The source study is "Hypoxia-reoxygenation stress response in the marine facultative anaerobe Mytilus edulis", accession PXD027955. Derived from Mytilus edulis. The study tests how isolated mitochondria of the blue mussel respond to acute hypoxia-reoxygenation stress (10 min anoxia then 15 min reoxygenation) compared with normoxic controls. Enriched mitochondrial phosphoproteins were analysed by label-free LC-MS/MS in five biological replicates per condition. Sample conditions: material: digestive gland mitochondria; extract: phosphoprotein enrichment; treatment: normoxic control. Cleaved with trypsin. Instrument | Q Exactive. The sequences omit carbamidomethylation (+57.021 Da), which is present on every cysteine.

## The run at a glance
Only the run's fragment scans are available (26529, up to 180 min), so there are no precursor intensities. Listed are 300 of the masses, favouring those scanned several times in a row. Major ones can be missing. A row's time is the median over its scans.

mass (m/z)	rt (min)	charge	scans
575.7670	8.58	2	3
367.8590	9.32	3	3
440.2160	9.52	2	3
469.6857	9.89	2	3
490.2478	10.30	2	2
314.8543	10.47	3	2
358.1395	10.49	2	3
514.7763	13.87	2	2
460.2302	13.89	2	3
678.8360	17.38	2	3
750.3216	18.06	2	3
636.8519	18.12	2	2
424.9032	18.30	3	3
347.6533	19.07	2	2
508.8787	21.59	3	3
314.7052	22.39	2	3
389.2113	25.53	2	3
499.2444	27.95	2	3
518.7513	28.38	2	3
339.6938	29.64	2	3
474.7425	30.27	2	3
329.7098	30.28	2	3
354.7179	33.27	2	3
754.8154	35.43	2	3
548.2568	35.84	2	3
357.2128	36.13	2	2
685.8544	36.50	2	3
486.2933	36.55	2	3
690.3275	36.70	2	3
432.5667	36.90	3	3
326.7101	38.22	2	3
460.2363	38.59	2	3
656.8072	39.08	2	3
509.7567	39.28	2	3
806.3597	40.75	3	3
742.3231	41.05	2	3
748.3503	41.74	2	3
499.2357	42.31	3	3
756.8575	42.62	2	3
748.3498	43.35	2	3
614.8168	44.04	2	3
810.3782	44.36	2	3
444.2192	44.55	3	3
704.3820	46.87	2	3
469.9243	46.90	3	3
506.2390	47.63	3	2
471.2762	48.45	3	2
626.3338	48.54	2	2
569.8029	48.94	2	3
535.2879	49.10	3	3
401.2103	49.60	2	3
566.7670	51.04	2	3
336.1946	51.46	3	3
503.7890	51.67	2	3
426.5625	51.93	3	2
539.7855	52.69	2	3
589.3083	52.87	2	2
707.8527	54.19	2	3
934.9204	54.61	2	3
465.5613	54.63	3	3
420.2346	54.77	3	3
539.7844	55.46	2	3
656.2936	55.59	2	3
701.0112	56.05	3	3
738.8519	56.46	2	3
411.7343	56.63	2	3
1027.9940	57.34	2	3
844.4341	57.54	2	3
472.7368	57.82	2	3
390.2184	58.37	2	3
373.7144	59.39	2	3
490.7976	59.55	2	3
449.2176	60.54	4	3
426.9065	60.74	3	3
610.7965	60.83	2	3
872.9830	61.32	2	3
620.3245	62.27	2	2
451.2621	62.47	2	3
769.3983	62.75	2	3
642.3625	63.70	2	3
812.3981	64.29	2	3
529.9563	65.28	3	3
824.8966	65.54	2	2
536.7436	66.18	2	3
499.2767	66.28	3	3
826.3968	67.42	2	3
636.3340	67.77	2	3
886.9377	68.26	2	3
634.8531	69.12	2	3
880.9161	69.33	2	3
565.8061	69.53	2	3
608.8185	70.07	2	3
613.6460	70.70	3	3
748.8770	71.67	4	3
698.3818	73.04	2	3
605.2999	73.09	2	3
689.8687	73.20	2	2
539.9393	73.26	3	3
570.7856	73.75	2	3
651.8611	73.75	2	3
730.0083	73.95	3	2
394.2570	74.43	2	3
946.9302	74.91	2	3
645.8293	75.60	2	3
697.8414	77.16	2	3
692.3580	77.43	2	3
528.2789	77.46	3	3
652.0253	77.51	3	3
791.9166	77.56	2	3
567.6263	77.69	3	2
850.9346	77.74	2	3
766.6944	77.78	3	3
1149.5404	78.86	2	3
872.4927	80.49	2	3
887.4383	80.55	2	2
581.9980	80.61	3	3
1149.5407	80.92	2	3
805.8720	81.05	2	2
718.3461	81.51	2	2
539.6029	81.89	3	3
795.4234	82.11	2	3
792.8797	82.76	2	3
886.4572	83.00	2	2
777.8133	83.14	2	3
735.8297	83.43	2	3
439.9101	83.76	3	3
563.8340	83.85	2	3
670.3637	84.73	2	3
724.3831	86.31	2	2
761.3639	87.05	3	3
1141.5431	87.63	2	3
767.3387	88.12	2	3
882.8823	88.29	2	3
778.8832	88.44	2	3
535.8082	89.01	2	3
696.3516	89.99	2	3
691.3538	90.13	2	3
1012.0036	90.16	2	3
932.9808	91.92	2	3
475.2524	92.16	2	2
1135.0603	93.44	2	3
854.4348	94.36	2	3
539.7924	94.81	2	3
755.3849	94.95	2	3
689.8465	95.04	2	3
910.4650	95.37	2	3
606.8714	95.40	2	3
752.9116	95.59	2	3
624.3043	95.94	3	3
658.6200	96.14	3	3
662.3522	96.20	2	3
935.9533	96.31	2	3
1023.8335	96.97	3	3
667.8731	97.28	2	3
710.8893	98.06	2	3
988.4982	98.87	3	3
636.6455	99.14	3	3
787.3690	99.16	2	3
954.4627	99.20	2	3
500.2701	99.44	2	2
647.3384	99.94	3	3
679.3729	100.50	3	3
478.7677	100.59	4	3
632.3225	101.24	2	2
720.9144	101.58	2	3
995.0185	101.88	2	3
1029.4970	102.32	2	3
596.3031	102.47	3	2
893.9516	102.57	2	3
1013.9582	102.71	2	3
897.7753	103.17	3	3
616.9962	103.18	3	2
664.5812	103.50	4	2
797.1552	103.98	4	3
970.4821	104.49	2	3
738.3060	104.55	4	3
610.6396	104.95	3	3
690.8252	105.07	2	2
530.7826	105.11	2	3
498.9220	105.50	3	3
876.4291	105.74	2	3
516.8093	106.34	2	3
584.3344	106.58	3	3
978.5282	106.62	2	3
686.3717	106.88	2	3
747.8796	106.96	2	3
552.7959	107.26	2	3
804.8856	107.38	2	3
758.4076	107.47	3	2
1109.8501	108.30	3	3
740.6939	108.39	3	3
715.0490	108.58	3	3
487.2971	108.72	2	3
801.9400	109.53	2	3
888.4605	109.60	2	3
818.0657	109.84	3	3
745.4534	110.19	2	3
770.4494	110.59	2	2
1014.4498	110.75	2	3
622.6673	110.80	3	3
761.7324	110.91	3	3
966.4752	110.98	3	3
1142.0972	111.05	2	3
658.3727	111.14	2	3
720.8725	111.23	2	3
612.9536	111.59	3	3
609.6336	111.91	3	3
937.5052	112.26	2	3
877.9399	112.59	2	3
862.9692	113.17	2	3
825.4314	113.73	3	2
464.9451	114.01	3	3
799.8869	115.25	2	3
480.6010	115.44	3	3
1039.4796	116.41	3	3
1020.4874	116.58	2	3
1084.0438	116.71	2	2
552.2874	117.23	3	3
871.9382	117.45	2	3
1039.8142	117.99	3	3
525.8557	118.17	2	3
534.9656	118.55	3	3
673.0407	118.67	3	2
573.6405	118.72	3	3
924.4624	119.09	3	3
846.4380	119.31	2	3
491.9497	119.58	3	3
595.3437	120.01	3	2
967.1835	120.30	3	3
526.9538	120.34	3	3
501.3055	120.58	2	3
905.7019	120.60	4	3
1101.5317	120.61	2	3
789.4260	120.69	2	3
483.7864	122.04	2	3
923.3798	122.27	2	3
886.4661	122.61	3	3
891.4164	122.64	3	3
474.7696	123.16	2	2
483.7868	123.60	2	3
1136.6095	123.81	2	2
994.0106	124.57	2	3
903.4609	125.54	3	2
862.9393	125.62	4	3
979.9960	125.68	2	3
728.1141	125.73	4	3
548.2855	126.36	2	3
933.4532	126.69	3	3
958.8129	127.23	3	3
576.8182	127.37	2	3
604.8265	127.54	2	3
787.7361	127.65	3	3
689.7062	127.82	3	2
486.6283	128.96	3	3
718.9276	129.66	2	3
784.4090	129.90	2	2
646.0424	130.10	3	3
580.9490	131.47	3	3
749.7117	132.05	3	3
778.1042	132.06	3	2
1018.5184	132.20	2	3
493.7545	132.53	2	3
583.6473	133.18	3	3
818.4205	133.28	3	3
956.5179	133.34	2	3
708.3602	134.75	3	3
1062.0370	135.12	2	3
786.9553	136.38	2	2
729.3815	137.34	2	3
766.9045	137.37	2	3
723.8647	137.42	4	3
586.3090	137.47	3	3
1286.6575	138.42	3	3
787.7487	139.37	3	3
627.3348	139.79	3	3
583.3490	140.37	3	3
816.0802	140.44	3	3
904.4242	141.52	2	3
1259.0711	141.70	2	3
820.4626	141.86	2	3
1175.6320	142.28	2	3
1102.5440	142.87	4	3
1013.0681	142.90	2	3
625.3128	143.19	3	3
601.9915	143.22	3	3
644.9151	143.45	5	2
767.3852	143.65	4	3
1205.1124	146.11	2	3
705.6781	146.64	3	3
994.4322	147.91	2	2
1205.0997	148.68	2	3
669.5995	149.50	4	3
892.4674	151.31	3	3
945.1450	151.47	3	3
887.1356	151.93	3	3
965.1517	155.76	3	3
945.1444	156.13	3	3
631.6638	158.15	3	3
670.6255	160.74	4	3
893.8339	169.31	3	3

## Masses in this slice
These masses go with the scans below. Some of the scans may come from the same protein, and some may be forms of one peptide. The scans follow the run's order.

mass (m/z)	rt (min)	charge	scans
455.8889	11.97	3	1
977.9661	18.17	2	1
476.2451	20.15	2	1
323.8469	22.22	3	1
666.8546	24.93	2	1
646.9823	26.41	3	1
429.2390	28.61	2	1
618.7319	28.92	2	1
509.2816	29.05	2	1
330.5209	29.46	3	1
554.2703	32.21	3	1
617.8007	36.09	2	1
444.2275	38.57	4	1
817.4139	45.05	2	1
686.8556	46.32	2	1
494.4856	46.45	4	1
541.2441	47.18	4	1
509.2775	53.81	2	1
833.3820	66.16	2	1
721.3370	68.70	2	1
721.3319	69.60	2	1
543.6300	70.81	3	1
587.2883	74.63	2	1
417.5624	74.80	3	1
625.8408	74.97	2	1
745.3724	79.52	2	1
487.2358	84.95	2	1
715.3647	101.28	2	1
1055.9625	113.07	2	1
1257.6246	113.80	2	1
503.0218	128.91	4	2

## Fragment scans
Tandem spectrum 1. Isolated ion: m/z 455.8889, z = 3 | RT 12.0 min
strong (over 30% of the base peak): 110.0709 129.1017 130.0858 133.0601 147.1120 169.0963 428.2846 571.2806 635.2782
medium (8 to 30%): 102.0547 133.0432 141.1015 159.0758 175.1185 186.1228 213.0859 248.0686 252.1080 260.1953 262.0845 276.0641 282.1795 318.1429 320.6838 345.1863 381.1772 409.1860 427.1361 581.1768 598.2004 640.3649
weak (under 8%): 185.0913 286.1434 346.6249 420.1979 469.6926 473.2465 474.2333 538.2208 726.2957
Peptide matches:
1. CEHNGKPDPALK | very strong, 99%
Peak assignments: immonium E at 102.05, immonium H at 110.07, y(1)-H2O at 129.10, y(1)-NH3 at 130.09, a(1) at 133.04, y(1) at 147.11, y(2) at 260.20, a(2) at 262.08, internal PAL at 282.18, y(6)²⁺ at 320.68, internal PDPA at 381.18, b(3) at 427.14, y(4) at 428.28, b(8)²⁺ at 469.69, b(5)-NH3 at 581.18, b(5) at 598.20, y(6) at 640.36, b(6) at 726.30

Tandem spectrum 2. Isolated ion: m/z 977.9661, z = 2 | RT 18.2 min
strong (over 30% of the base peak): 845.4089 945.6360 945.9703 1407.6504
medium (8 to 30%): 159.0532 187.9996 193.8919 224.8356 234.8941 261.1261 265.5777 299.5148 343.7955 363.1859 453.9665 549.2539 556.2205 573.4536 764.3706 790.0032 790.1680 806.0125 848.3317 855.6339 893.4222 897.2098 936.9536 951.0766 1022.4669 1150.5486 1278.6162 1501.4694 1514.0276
Peptide matches:
1. IM[Oxidation]SSLEQKEESKGESEK | very strong, 99%
Peak assignments: b(2) at 261.13, y(3) at 363.19, y(5) at 549.25, y(7) at 764.37, y(8) at 893.42, p-CH4SO²⁺ at 945.97, y(9) at 1022.47, y(10) at 1150.55, y(11) at 1278.62, y(12) at 1407.65

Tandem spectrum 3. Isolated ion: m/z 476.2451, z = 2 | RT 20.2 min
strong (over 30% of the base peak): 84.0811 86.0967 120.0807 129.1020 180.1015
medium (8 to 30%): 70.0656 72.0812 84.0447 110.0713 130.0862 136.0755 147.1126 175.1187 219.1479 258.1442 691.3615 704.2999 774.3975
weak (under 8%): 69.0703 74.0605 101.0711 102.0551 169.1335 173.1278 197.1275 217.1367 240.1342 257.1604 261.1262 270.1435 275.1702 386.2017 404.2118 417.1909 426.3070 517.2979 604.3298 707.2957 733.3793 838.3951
Relative to scan 2, this peptide measures about 1003.44 Da lighter. The peaks in common include scan 2's b(2). Shifted by that mass: that scan's y(11) to 275.17 (y(2) here), y(12) to 404.21 (y(3) here).
Peptide matches:
1. IM[Oxidation]SSLEQK | very strong, 99%
Peak assignments: immonium E-H2O at 84.04, immonium K-NH3 at 84.08, immonium L/I at 86.10, immonium Q at 101.07, immonium E at 102.06, y(1)-H2O at 129.10, y(1)-NH3 at 130.09, y(1) at 147.11, b(2)-CH4SO at 197.13, y(2)-H2O at 257.16, y(2)-NH3 at 258.14, b(2) at 261.13, y(2) at 275.17, y(3)-H2O at 386.20, y(3) at 404.21, y(4) at 517.30, y(5) at 604.33, y(6) at 691.36, y(7)-CH4SO at 774.40, y(7) at 838.40

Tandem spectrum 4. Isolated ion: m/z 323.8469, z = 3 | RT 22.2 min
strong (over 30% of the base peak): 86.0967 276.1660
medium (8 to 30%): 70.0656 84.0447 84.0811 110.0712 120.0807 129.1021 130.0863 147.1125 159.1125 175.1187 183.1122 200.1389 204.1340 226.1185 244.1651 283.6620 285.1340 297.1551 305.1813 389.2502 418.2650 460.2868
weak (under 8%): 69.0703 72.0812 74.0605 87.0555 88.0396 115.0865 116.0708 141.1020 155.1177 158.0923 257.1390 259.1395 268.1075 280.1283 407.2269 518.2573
Peptide matches:
1. FHPQAITR | very strong, 99%
Peak assignments: immonium P at 70.07, immonium T at 74.06, immonium Q-NH3 at 84.04, immonium L/I at 86.10, immonium H at 110.07, immonium F at 120.08, y(1)-NH3 at 158.09, y(1) at 175.12, internal PQ at 226.12, a(2) at 257.14, y(2)-NH3 at 259.14, y(2) at 276.17, b(2) at 285.13, internal PQA at 297.16, y(3) at 389.25, y(4) at 460.29

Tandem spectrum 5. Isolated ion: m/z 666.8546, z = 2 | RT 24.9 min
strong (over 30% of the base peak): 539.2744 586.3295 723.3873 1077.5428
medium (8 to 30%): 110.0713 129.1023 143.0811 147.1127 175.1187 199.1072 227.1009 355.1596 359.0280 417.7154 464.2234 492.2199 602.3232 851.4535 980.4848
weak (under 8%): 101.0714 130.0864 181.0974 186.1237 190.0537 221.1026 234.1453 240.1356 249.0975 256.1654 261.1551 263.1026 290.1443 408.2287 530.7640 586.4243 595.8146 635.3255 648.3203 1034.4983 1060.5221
Peptide matches:
1. AAIPEQHPTNVR | very strong, 99%
Peak assignments: immonium Q at 101.07, immonium H at 110.07, b(2) at 143.08, y(1) at 175.12, internal PT-H2O at 181.10, internal PT at 199.11, internal PE at 227.10, b(3) at 256.17, internal PEQ at 355.16, y(7)-NH3²⁺ at 417.72, internal QHPT at 464.22, internal PEQH at 492.22, y(9)-NH3²⁺ at 530.76, y(9)²⁺ at 539.27, y(5) at 586.33, y(10)²⁺ at 595.81, y(6) at 723.39, y(7) at 851.45, y(8) at 980.48, y(9)-NH3 at 1060.52, y(9) at 1077.54

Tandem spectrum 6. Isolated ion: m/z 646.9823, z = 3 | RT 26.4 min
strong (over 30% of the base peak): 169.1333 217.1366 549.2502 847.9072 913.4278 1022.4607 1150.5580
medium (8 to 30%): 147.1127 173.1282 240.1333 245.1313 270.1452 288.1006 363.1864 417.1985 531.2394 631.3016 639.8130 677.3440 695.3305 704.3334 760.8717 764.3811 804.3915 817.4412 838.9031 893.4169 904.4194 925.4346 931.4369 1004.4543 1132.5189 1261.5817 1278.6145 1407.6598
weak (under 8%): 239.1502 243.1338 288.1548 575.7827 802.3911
Compared with scan 2, the neutral mass is about 15.99 Da lighter. Recurring here: that scan's y(3), y(5), y(7), y(8), y(9), y(10), y(11) and y(12). Moved by the same mass: that scan's b(2) to 245.13.
Peptide matches:
1. IMSSLEQKEESKGESEK | very strong, 99%
Peak assignments: y(1) at 147.11, a(2) at 217.14, internal LE at 243.13, b(2) at 245.13, internal SSL-H2O at 270.15, internal SSL at 288.15, y(3) at 363.19, internal SSLE at 417.20, y(5)-H2O at 531.24, y(5) at 549.25, y(10)²⁺ at 575.78, y(11)-NH3²⁺ at 631.30, y(11)²⁺ at 639.81, y(6) at 677.34, y(12)-H2O²⁺ at 695.33, y(12)²⁺ at 704.33, y(13)²⁺ at 760.87, y(7) at 764.38, y(14)²⁺ at 804.39, y(15)-H2O²⁺ at 838.90, y(15)²⁺ at 847.91, y(8) at 893.42, y(16)-H2O²⁺ at 904.42, y(16)²⁺ at 913.43, y(9)-H2O at 1004.45, y(9) at 1022.46, y(10) at 1150.56, y(11)-NH3 at 1261.58, y(11) at 1278.61, y(12) at 1407.66

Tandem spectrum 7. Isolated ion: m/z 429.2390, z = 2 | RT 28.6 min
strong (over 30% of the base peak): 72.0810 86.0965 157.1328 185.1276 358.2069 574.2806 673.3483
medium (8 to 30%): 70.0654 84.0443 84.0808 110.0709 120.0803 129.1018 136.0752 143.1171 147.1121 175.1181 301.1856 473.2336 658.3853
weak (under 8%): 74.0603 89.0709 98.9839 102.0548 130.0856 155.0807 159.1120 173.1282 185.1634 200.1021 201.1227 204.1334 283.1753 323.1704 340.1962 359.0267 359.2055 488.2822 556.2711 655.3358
Peptide matches:
1. ALVTDGPGK | very strong, 99%
Peak assignments: immonium P at 70.07, immonium V at 72.08, immonium T at 74.06, immonium K-NH3 at 84.08, immonium L/I at 86.10, y(1)-H2O at 129.10, y(1)-NH3 at 130.09, y(1) at 147.11, internal GP at 155.08, a(2) at 157.13, internal VT-CO at 173.13, b(2) at 185.13, internal VT at 201.12, y(2) at 204.13, y(3)-H2O at 283.18, y(3) at 301.19, y(4)-H2O at 340.20, y(4) at 358.21, y(5) at 473.23, y(6)-H2O at 556.27, y(6) at 574.28, y(7)-H2O at 655.34, y(7) at 673.35

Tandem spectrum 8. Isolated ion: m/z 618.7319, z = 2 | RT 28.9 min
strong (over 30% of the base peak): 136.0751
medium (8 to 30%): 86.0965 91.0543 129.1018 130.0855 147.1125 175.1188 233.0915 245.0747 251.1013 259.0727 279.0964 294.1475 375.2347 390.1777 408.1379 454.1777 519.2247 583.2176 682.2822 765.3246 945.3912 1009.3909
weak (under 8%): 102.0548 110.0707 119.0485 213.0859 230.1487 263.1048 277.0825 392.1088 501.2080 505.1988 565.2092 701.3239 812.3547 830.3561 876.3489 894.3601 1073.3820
Peptide matches:
1. YDEM[Oxidation]VECM[Oxidation]K | very strong, 99%
Peak assignments: immonium E at 102.05, y(1)-H2O at 129.10, y(1)-NH3 at 130.09, immonium Y at 136.08, y(1) at 147.11, y(2)-CH4SO at 230.15, internal DE at 245.07, a(2) at 251.10, internal EM[Oxidation]-H2O at 259.07, internal EM[Oxidation] at 277.08, b(2) at 279.10, y(2) at 294.15, y(3)-CH4SO at 390.18, internal DEM[Oxidation] at 392.11, b(3) at 408.14, y(3) at 454.18, y(4)-CH4SO at 519.22, y(4)-H2O at 565.21, y(4) at 583.22, y(5) at 682.28, y(6)-CH4SO at 765.32, y(7)-CH4SO at 894.36, y(8)-CH4SO at 1009.39, y(8) at 1073.38

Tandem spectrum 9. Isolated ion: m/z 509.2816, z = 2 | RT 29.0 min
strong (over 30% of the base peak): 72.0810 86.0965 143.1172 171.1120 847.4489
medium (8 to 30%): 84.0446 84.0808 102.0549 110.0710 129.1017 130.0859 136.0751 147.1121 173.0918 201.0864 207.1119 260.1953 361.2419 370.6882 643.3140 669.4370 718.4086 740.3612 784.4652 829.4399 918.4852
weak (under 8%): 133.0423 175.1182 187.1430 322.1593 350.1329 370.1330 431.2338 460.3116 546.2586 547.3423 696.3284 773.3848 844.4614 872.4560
Peptide matches:
1. VAEGNSVTLK | very strong, 99%
Peak assignments: immonium V at 72.08, immonium E-H2O at 84.04, immonium K-NH3 at 84.08, immonium L/I at 86.10, immonium E at 102.05, y(1)-H2O at 129.10, y(1)-NH3 at 130.09, a(2) at 143.12, y(1) at 147.11, b(2) at 171.11, internal AE-CO at 173.09, internal AE at 201.09, y(2) at 260.20, y(3) at 361.24, y(4) at 460.31, y(5) at 547.34, y(7) at 718.41, b(8)-H2O at 740.36, y(8)-H2O at 829.44, y(8) at 847.45, y(9) at 918.49

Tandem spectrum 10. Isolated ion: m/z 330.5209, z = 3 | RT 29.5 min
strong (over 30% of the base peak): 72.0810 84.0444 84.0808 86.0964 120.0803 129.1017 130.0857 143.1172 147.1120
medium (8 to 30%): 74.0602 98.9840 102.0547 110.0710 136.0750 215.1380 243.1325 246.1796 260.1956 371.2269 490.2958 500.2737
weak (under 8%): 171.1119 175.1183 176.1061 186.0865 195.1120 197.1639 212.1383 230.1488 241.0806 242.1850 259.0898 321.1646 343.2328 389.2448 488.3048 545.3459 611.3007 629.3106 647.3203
Peptide matches:
1. TKIEEELK | very strong, 99%
Peak assignments: y(1)²⁺ at 74.06, immonium E-H2O at 84.04, immonium K-NH3 at 84.08, immonium L/I at 86.10, immonium E at 102.05, y(1)-H2O at 129.10, y(1)-NH3 at 130.09, y(1) at 147.11, b(2)-H2O at 212.14, b(2) at 230.15, y(2)-H2O at 242.19, y(2) at 260.20, b(3) at 343.23, y(3)-H2O at 371.23, y(4)-H2O at 500.27, y(5)-H2O at 629.31, y(5) at 647.32

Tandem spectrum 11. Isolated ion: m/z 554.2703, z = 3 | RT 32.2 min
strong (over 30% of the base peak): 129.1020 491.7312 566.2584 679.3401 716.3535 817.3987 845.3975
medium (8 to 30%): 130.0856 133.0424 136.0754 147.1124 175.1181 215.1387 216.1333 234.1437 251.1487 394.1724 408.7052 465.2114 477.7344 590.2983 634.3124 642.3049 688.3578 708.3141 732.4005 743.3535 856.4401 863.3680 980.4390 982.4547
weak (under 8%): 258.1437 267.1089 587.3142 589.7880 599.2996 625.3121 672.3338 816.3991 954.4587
Peptide matches:
1. TRDLTEEHITACSK | very strong, 99%
Peak assignments: y(1)-H2O at 129.10, y(1)-NH3 at 130.09, immonium C(cam) at 133.04, y(1) at 147.11, internal LT at 215.14, y(2)-H2O at 216.13, y(2) at 234.14, internal HI at 251.15, internal EH at 267.11, y(3) at 394.17, y(7)²⁺ at 408.71, y(4) at 465.21, b(8)²⁺ at 491.73, y(5) at 566.26, b(5) at 587.31, b(10)-H2O²⁺ at 589.79, b(11)-H2O²⁺ at 625.31, b(11)²⁺ at 634.31, y(6) at 679.34, a(6) at 688.36, b(6) at 716.35, y(7) at 816.40, a(7) at 817.40, b(7) at 845.40, a(8) at 954.46, b(8) at 982.45

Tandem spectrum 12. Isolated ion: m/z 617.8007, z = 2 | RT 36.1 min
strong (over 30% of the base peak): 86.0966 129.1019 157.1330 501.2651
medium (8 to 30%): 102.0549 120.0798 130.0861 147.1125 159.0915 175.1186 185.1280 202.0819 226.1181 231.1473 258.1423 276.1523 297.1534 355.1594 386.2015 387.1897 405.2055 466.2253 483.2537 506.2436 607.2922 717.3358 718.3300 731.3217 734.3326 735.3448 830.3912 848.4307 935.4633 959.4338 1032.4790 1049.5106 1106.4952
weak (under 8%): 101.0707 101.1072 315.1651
Peptide matches:
1. KFEVDDPQEK | very strong, 99%
Peak assignments: immonium Q at 101.07, a(1) at 101.11, immonium E at 102.05, immonium F at 120.08, y(1)-H2O at 129.10, y(1)-NH3 at 130.09, y(1) at 147.11, y(2)-H2O at 258.14, y(2) at 276.15, internal PQE at 355.16, y(3)-H2O at 386.20, y(3)-NH3 at 387.19, b(3) at 405.21, y(4)-H2O at 483.25, y(4) at 501.27, y(6) at 731.32, b(6) at 734.33, y(7) at 830.39, b(8) at 959.43, y(9) at 1106.50

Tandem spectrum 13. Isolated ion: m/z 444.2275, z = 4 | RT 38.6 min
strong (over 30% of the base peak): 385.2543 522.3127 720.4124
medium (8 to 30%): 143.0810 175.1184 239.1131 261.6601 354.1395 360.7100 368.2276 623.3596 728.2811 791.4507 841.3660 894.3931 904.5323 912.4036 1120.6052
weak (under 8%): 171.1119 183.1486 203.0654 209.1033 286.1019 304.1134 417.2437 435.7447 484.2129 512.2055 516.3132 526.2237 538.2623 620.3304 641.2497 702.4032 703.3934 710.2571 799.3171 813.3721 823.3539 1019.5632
Peptide matches:
1. AASDTAHTDLAPTHPIR | very strong, 99%
Peak assignments: b(2) at 143.08, y(1) at 175.12, internal SD at 203.07, internal AH at 209.10, internal HT at 239.11, y(4)²⁺ at 261.66, internal SDT-H2O at 286.10, internal SDT at 304.11, internal HTD at 354.14, y(6)²⁺ at 360.71, y(3)-NH3 at 368.23, y(3) at 385.25, y(4) at 522.31, y(11)-H2O²⁺ at 620.33, y(5) at 623.36, y(6)-H2O at 702.40, y(6) at 720.41, y(7) at 791.45, y(8) at 904.53, y(9) at 1019.56, y(10) at 1120.61

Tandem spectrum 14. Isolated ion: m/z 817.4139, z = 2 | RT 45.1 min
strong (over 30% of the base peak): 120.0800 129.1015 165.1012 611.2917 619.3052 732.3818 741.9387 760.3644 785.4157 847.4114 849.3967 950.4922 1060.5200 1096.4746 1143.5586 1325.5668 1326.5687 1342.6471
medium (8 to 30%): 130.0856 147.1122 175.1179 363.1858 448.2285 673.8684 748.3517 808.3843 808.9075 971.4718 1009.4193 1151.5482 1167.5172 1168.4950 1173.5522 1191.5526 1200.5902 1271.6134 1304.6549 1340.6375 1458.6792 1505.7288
Peptide matches:
1. KVAQM[Oxidation]NVDLSVEER | strong, 90%
Peak assignments: y(1) at 175.12, y(5) at 619.31, y(6) at 732.38, p-CH4SO²⁺ at 785.42, p-NH3²⁺ at 808.91, y(7) at 847.41, y(9) at 1060.52, y(10)-CH4SO at 1143.56, y(11)-CH4SO at 1271.61, y(12)-CH4SO at 1342.65, y(13) at 1505.73

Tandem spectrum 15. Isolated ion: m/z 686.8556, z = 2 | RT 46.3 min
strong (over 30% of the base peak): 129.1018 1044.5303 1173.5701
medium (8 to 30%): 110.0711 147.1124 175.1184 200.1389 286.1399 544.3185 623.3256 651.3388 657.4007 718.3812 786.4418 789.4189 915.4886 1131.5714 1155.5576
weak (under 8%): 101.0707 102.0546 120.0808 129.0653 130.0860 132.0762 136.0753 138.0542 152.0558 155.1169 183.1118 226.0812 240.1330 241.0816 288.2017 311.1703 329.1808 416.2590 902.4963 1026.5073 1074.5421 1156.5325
Peptide matches:
1. AKEEEELQQLR | very strong, 99%
Peak assignments: immonium Q at 101.07, immonium E at 102.05, y(1) at 175.12, b(2)-NH3 at 183.11, b(2) at 200.14, y(2) at 288.20, b(3)-H2O at 311.17, b(3) at 329.18, y(3) at 416.26, y(4) at 544.32, y(10)²⁺ at 651.34, y(5) at 657.40, y(6) at 786.44, y(7) at 915.49, y(8) at 1044.53, y(9)-H2O at 1155.56, y(9) at 1173.57

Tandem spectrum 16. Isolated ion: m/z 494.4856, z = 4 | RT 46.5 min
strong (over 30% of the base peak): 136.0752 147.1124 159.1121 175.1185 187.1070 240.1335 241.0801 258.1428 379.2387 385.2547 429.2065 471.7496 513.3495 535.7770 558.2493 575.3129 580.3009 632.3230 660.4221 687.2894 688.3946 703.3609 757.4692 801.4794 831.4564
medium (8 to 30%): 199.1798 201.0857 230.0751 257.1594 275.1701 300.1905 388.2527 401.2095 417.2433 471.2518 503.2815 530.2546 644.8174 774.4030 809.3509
Peptide matches:
1. KADGGEEEAEQKAEDLQK | very strong, 99%
Peak assignments: y(1) at 147.11, internal EA at 201.09, internal DGG at 230.08, y(2)-H2O at 257.16, y(2)-NH3 at 258.14, y(2) at 275.17, y(3) at 388.25, a(5) at 401.21, b(5) at 429.21, y(8)-H2O²⁺ at 471.25, y(8)-NH3²⁺ at 471.75, y(4) at 503.28, a(6) at 530.25, y(9)-H2O²⁺ at 535.78, b(6) at 558.25, y(10)²⁺ at 580.30, y(5) at 632.32, y(11)²⁺ at 644.82, b(7) at 687.29, y(6) at 703.36, y(7) at 831.46

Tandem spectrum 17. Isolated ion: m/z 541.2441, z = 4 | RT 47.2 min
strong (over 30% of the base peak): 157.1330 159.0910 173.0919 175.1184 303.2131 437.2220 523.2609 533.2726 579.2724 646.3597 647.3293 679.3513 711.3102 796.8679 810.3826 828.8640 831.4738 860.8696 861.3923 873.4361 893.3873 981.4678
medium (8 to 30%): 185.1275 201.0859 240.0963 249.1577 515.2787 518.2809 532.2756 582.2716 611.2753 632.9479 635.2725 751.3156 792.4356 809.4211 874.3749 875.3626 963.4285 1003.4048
Peptide matches:
1. LAEQAERYDEM[Oxidation]VECM[Oxidation]KK | strong, 90%
Peak assignments: a(2) at 157.13, b(2) at 185.13, y(4) at 582.27, y(5) at 711.31, y(6) at 810.38, y(13)-CH4SO²⁺ at 828.86, y(13)²⁺ at 860.87

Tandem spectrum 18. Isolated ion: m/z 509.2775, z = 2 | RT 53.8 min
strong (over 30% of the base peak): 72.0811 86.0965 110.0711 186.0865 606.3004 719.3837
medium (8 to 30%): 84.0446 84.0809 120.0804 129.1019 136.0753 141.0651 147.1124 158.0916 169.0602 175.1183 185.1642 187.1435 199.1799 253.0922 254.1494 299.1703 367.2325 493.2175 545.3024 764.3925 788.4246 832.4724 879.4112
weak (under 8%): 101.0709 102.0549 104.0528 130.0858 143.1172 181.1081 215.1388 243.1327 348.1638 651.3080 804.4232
Peptide matches:
1. ANLIICGTR | very strong, 99%
Peak assignments: immonium L/I at 86.10, a(2) at 158.09, b(2)-NH3 at 169.06, y(1) at 175.12, b(2) at 186.09, b(3) at 299.17, y(4) at 493.22, y(5) at 606.30, y(6) at 719.38, y(7) at 832.47

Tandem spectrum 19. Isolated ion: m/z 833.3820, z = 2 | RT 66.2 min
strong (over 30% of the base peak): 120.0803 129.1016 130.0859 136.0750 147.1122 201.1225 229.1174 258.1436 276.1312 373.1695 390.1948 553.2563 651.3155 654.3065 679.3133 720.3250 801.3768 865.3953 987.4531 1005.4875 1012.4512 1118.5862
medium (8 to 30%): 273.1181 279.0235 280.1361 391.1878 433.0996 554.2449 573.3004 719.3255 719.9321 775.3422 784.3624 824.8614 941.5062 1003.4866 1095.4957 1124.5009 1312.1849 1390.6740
Peptide matches:
1. VEAQNHWFTYNEK | very strong, 99%
Peak assignments: immonium F at 120.08, y(1)-H2O at 129.10, y(1)-NH3 at 130.09, immonium Y at 136.08, y(1) at 147.11, a(2) at 201.12, b(2) at 229.12, y(2)-H2O at 258.14, y(3)-NH3 at 373.17, y(3) at 390.19, y(4) at 553.26, y(8)-NH3²⁺ at 554.24, a(6) at 651.32, y(5) at 654.31, b(6) at 679.31, y(11)²⁺ at 719.33, y(12)-NH3²⁺ at 775.34, y(6)-NH3 at 784.36, y(6) at 801.38, p-NH3²⁺ at 824.86, b(7) at 865.40, y(7) at 987.45, b(8) at 1012.45, b(9)-H2O at 1095.50, y(8) at 1124.50

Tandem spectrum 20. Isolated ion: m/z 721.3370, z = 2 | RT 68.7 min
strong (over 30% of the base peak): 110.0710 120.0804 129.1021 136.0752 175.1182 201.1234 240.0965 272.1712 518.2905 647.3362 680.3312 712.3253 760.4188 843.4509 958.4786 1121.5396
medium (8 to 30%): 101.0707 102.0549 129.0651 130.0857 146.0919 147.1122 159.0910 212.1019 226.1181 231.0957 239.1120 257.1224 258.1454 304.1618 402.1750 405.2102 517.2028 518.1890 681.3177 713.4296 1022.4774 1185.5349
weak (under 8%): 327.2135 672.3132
Peptide matches:
1. QQYDM[Oxidation]IELTER | very strong, 99%
Peak assignments: a(1) at 101.07, immonium E at 102.05, immonium Y at 136.08, y(1) at 175.12, internal TE at 231.10, b(2)-H2O at 239.11, b(2)-NH3 at 240.10, b(2) at 257.12, y(2) at 304.16, b(3)-H2O at 402.18, y(3) at 405.21, b(4)-H2O at 517.20, b(4)-NH3 at 518.19, y(4) at 518.29, y(5) at 647.34, p-H2O²⁺ at 712.33, y(6) at 760.42, y(7)-CH4SO at 843.45, y(8)-CH4SO at 958.48, y(8) at 1022.48, y(9)-CH4SO at 1121.54, y(9) at 1185.53

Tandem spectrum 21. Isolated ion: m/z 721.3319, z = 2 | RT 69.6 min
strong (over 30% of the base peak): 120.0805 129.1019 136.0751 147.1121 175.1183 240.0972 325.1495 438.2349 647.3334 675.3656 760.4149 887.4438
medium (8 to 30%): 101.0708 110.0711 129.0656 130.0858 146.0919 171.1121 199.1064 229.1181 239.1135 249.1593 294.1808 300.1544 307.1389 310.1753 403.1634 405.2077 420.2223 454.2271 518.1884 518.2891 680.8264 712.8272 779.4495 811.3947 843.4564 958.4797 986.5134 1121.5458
The same precursor as scan 20. Shared peaks include scan 20's y(1), y(3), y(4), y(5) and y(6).
Peptide matches:
1. QQYDM[Oxidation]IELTER | very strong, 99%
Peak assignments: a(1) at 101.07, immonium Y at 136.08, y(1) at 175.12, b(2)-H2O at 239.11, b(2)-NH3 at 240.10, b(3)-NH3 at 403.16, y(3) at 405.21, y(7)²⁺ at 454.23, b(4)-NH3 at 518.19, y(4) at 518.29, y(5) at 647.33, y(6) at 760.41, y(7)-CH4SO at 843.46, y(8)-CH4SO at 958.48, y(9)-CH4SO at 1121.55

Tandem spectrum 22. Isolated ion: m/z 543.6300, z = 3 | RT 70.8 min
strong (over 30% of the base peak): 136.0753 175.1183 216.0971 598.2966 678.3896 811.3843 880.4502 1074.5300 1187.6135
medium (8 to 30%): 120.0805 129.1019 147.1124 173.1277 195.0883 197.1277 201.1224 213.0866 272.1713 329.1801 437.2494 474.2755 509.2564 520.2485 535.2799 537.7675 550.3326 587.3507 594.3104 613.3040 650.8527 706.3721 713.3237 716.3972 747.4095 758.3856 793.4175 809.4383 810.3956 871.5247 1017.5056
Peptide matches:
1. LSQILGHSDQLYVR | very strong, 99%
Peak assignments: immonium Y at 136.08, a(2) at 173.13, y(1) at 175.12, internal GH at 195.09, b(2) at 201.12, internal SQ at 216.10, b(3) at 329.18, y(3) at 437.25, y(8)²⁺ at 509.26, y(9)²⁺ at 537.77, y(4) at 550.33, y(10)²⁺ at 594.31, y(11)²⁺ at 650.85, y(5) at 678.39, y(12)-NH3²⁺ at 706.37, y(6) at 793.42, y(7) at 880.45, y(8) at 1017.51, y(9) at 1074.53, y(10) at 1187.61

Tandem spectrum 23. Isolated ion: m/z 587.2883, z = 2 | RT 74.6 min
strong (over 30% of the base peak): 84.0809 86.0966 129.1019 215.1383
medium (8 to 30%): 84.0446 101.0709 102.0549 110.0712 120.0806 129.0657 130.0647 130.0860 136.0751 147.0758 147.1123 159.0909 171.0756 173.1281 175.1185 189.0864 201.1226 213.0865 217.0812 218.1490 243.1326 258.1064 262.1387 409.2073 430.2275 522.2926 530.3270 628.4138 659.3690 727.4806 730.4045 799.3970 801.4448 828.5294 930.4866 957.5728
Peptide matches:
1. SSTVNYLFDK | strong, 85%
Peak assignments: immonium K-NH3 at 84.08, immonium L/I at 86.10, immonium F at 120.08, y(1)-H2O at 129.10, y(1)-NH3 at 130.09, immonium Y at 136.08, a(2) at 147.08, y(1) at 147.11, b(3)-H2O at 258.11, y(2) at 262.14, y(3) at 409.21, y(4) at 522.29, y(6) at 799.40
Probable co-eluting peptide: LEEAAELIER [z=2] - y(1) at 175.12, b(2) at 243.13, y(4) at 530.33, y(5) at 659.37, y(6) at 730.40, y(7) at 801.44, y(8) at 930.49

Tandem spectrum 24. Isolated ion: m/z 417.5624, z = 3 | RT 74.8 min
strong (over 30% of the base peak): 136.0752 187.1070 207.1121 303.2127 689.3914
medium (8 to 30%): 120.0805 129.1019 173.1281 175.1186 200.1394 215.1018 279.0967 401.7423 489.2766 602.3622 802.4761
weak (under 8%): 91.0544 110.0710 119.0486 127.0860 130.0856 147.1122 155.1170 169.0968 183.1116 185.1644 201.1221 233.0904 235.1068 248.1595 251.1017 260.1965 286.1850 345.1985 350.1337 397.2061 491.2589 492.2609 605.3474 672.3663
Peptide matches:
1. AYDVLSIADKR | very strong, 99%
Peak assignments: immonium Y at 136.08, internal LS-CO at 173.13, y(1) at 175.12, internal LS-H2O at 183.11, internal DV-CO at 187.11, internal LS at 201.12, a(2) at 207.11, internal DV at 215.10, b(2) at 235.11, internal YD-CO at 251.10, internal YD at 279.10, y(2)-NH3 at 286.19, y(2) at 303.21, y(6)²⁺ at 345.20, b(3) at 350.13, y(7)²⁺ at 401.74, y(4) at 489.28, y(5) at 602.36, y(6)-NH3 at 672.37, y(6) at 689.39, y(7) at 802.48

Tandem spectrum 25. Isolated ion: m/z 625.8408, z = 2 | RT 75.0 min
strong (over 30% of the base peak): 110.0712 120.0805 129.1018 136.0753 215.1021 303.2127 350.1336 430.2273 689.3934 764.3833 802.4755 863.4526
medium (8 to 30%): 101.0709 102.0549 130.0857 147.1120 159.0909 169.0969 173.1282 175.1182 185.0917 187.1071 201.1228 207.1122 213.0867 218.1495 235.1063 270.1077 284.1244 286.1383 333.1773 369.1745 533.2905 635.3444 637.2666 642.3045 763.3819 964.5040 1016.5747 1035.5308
The same neutral mass as scan 24, in a different charge state and at about the same time. Shared peaks include scan 24's b(2), b(3), y(1), y(2), y(6) and y(7).
Peptide matches:
1. AYDVLSIADKR | very strong, 99%
Peak assignments: immonium Y at 136.08, y(1) at 175.12, a(2) at 207.11, b(2) at 235.11, y(2) at 303.21, b(3) at 350.13, y(6) at 689.39, y(7) at 802.48, y(9) at 1016.57

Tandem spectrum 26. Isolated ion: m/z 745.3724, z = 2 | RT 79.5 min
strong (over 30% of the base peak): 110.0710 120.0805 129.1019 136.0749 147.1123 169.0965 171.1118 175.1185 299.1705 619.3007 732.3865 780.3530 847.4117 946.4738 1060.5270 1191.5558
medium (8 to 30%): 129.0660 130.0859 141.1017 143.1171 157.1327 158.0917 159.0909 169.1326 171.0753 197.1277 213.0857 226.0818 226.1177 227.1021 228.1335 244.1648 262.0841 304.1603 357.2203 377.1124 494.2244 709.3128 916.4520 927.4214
Against scan 14, this peptide measures about 144.08 Da lighter. Shared peaks include scan 14's y(1), y(5), y(6), y(7) and y(9).
Peptide matches:
1. VAQMNVDLSVEER | very strong, 99%
Peak assignments: a(2) at 143.12, y(1)-NH3 at 158.09, b(2) at 171.11, y(1) at 175.12, b(3) at 299.17, y(2) at 304.16, y(5) at 619.30, y(6) at 732.39, y(7) at 847.41, y(8) at 946.47, y(9) at 1060.53, y(10) at 1191.56

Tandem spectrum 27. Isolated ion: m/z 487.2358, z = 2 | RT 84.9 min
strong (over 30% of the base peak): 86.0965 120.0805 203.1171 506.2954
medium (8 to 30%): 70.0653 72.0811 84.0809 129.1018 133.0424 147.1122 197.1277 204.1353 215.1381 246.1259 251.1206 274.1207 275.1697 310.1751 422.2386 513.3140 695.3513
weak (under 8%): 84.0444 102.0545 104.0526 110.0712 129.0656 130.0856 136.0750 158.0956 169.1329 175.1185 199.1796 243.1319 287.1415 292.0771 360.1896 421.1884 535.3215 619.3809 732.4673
Peptide matches:
1. FMCIFAGK | very strong, 99%
Peak assignments: immonium K-NH3 at 84.08, immonium L/I at 86.10, immonium M at 104.05, immonium F at 120.08, internal AG at 129.07, y(1)-H2O at 129.10, y(1)-NH3 at 130.09, immonium C(cam) at 133.04, y(1) at 147.11, y(2) at 204.14, internal CI-CO at 246.13, a(2) at 251.12, internal CI at 274.12, y(3) at 275.17, internal MC at 292.08, internal CIF at 421.19, y(4) at 422.24, y(5) at 535.32, y(6) at 695.35

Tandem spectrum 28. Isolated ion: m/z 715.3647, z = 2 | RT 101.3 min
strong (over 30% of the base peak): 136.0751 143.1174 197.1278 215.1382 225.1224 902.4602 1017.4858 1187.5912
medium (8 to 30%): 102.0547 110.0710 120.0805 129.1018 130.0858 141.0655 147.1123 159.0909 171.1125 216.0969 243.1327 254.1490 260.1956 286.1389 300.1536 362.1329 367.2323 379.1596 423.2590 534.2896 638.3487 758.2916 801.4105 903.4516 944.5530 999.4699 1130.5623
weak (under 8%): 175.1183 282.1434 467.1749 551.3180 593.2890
Peptide matches:
1. ELGIDTYSQYIK | very strong, 99%
Peak assignments: a(1) at 102.05, y(1)-H2O at 129.10, y(1)-NH3 at 130.09, immonium Y at 136.08, internal LG-CO at 143.12, y(1) at 147.11, internal LG at 171.11, a(2) at 215.14, internal SQ at 216.10, b(2)-H2O at 225.12, b(2) at 243.13, y(2) at 260.20, b(3)-H2O at 282.14, internal GID at 286.14, b(3) at 300.15, internal YSQ at 379.16, y(3) at 423.26, internal DTYS at 467.17, y(4)-NH3 at 534.29, y(4) at 551.32, y(5) at 638.35, y(6) at 801.41, y(7) at 902.46, y(8)-H2O at 999.47, y(8) at 1017.49, y(9) at 1130.56, y(10) at 1187.59

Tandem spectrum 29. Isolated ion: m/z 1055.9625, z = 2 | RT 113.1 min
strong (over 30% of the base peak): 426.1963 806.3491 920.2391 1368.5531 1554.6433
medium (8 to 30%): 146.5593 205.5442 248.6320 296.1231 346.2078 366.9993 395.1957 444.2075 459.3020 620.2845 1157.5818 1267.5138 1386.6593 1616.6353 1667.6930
Peptide matches:
1. DNLTLWTSDMQGEDTEQK | strong, 90%
Peak assignments: b(4)-H2O at 426.20, b(4) at 444.21, y(5) at 620.28, y(7) at 806.35, y(11) at 1267.51, y(12) at 1368.55, y(13) at 1554.64, y(14) at 1667.69

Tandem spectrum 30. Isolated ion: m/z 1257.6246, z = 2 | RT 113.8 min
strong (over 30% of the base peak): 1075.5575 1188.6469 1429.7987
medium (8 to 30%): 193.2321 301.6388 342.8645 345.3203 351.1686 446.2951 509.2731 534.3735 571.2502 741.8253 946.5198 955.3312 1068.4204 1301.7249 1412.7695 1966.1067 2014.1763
Peptide matches:
1. INNNDDDGNIQILENGDTLSIVK | strong, 90%
Peak assignments: y(4) at 446.30, b(5) at 571.25, y(9) at 946.52, b(9)-NH3 at 955.33, b(10)-NH3 at 1068.42, y(10) at 1075.56, y(11) at 1188.65, y(12) at 1301.72, y(13)-NH3 at 1412.77, y(13) at 1429.80

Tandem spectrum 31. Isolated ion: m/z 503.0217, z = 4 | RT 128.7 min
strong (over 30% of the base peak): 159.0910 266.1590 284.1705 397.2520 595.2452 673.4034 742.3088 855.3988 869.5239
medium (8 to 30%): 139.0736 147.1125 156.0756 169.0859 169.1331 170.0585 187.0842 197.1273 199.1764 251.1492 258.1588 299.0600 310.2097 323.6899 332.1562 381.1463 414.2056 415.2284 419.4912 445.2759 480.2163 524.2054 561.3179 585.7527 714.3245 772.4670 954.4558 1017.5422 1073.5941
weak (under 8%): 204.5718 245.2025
Peptide matches:
1. AGDHVDFIVWPVLYLHK | very strong, 99%
Peak assignments: y(1) at 147.11, immonium W at 159.09, internal PV-CO at 169.13, internal PV at 197.13, internal LH at 251.15, y(6)³⁺ at 258.16, y(2)-H2O at 266.16, y(2) at 284.17, internal PVL at 310.21, b(4) at 381.15, y(3) at 397.25, b(5) at 480.22, b(6) at 595.25, y(5) at 673.40, b(7) at 742.31, y(6) at 772.47, b(8) at 855.40, y(7) at 869.52, b(9) at 954.46

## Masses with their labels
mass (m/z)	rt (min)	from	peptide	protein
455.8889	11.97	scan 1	CEHNGKPDPALK	NRCAM (A0A8S3VCR4)
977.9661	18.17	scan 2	IM[Oxidation]SSLEQKEESKGESEK	14-3-3 protein epsilon (A0A8S3UF93)
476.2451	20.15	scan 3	IM[Oxidation]SSLEQK	14-3-3 protein epsilon (A0A8S3UF93)
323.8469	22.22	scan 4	FHPQAITR	a variant or close relative of Amine oxidase (A0A8S3QEP6)
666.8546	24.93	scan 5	AAIPEQHPTNVR	NRCAM (A0A8S3VCR4)
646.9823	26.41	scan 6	IMSSLEQKEESKGESEK	14-3-3 protein epsilon (A0A8S3UF93)
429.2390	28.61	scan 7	ALVTDGPGK	NRCAM (A0A8S3VCR4)
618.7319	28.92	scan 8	YDEM[Oxidation]VECM[Oxidation]K	14-3-3 protein epsilon (A0A8S3UF93)
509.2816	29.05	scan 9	VAEGNSVTLK	NRCAM (A0A8S3VCR4)
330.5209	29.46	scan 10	TKIEEELK	14-3-3 protein epsilon (A0A8S3UF93)
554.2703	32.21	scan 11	TRDLTEEHITACSK	Mitochondria-eating protein (A0A8S3S2N4)
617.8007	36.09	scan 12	KFEVDDPQEK	J domain-containing protein (A0A8S3PPS7)
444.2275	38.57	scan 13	AASDTAHTDLAPTHPIR	14-3-3 protein epsilon (A0A8S3UF93)
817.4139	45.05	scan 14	KVAQM[Oxidation]NVDLSVEER	14-3-3 protein epsilon (A0A8S3UF93)
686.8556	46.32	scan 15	AKEEEELQQLR	TNNT3 (A0A8S3V1C3)
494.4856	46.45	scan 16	KADGGEEEAEQKAEDLQK	TNNT3 (A0A8S3V1C3)
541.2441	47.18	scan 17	LAEQAERYDEM[Oxidation]VECM[Oxidation]KK	14-3-3 protein epsilon (A0A8S3UF93)
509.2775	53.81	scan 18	ANLIICGTR	UspA domain-containing protein (A0A8S3UH44)
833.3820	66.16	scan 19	VEAQNHWFTYNEK	Proteasome subunit alpha type (A0A8S3PV36)
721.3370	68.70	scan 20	QQYDM[Oxidation]IELTER	TNNT3 (A0A8S3V1C3)
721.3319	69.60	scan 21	QQYDM[Oxidation]IELTER	TNNT3 (A0A8S3V1C3)
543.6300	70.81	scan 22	LSQILGHSDQLYVR	Tumor protein p53-inducible protein 11 (A0A8S3QZE8)
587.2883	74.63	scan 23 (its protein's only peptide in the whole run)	SSTVNYLFDK	MACPF domain-containing protein (A0A8S3TI81) (rests on one peptide)
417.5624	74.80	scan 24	AYDVLSIADKR	J domain-containing protein (A0A8S3PPS7)
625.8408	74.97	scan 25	AYDVLSIADKR	J domain-containing protein (A0A8S3PPS7)
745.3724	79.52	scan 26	VAQMNVDLSVEER	14-3-3 protein epsilon (A0A8S3UF93)
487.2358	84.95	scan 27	FMCIFAGK	NRCAM (A0A8S3VCR4)
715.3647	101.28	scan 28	ELGIDTYSQYIK	Amine oxidase (A0A8S3QEP6)
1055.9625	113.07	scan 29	DNLTLWTSDMQGEDTEQK	14-3-3 protein epsilon (A0A8S3UF93)
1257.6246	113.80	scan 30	INNNDDDGNIQILENGDTLSIVK	NRCAM (A0A8S3VCR4)
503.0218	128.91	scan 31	AGDHVDFIVWPVLYLHK	Mitochondria-eating protein (A0A8S3S2N4)

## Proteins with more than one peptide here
- Scans 1, 5, 7, 9, 27 and 30: 6 peptides of NRCAM (MEDL_64353, A0A8S3VCR4). These scans cover residues 335-342, 501-509, 512-533, 634-656 and 782-793 of its 1271 residues.
- Scans 2, 3, 6, 8, 10, 13, 14, 17, 26 and 29: 9 peptides of 14-3-3 protein epsilon (MEDL_53474, A0A8S3UF93). These scans cover residues 13-42, 62-78, 87-94, 154-170 and 226-243 of its 256 residues.
- Scans 4 and 28: 2 peptides of Amine oxidase (MEDL_8773, A0A8S3QEP6) or of its close relatives.
- Scans 11 and 31: 2 peptides of Mitochondria-eating protein (MEDL_28628, A0A8S3S2N4). These scans cover residues 360-373 and 415-431 of its 448 residues.
- Scans 12, 24 and 25: 2 peptides of J domain-containing protein (MEDL_1319, A0A8S3PPS7). These scans cover residues 99-109 and 120-129 of its 200 residues.
- Scans 15, 16, 20 and 21: 3 peptides of TNNT3 (MEDL_60053, A0A8S3V1C3). These scans cover residues 46-56, 130-147 and 205-215 of its 236 residues.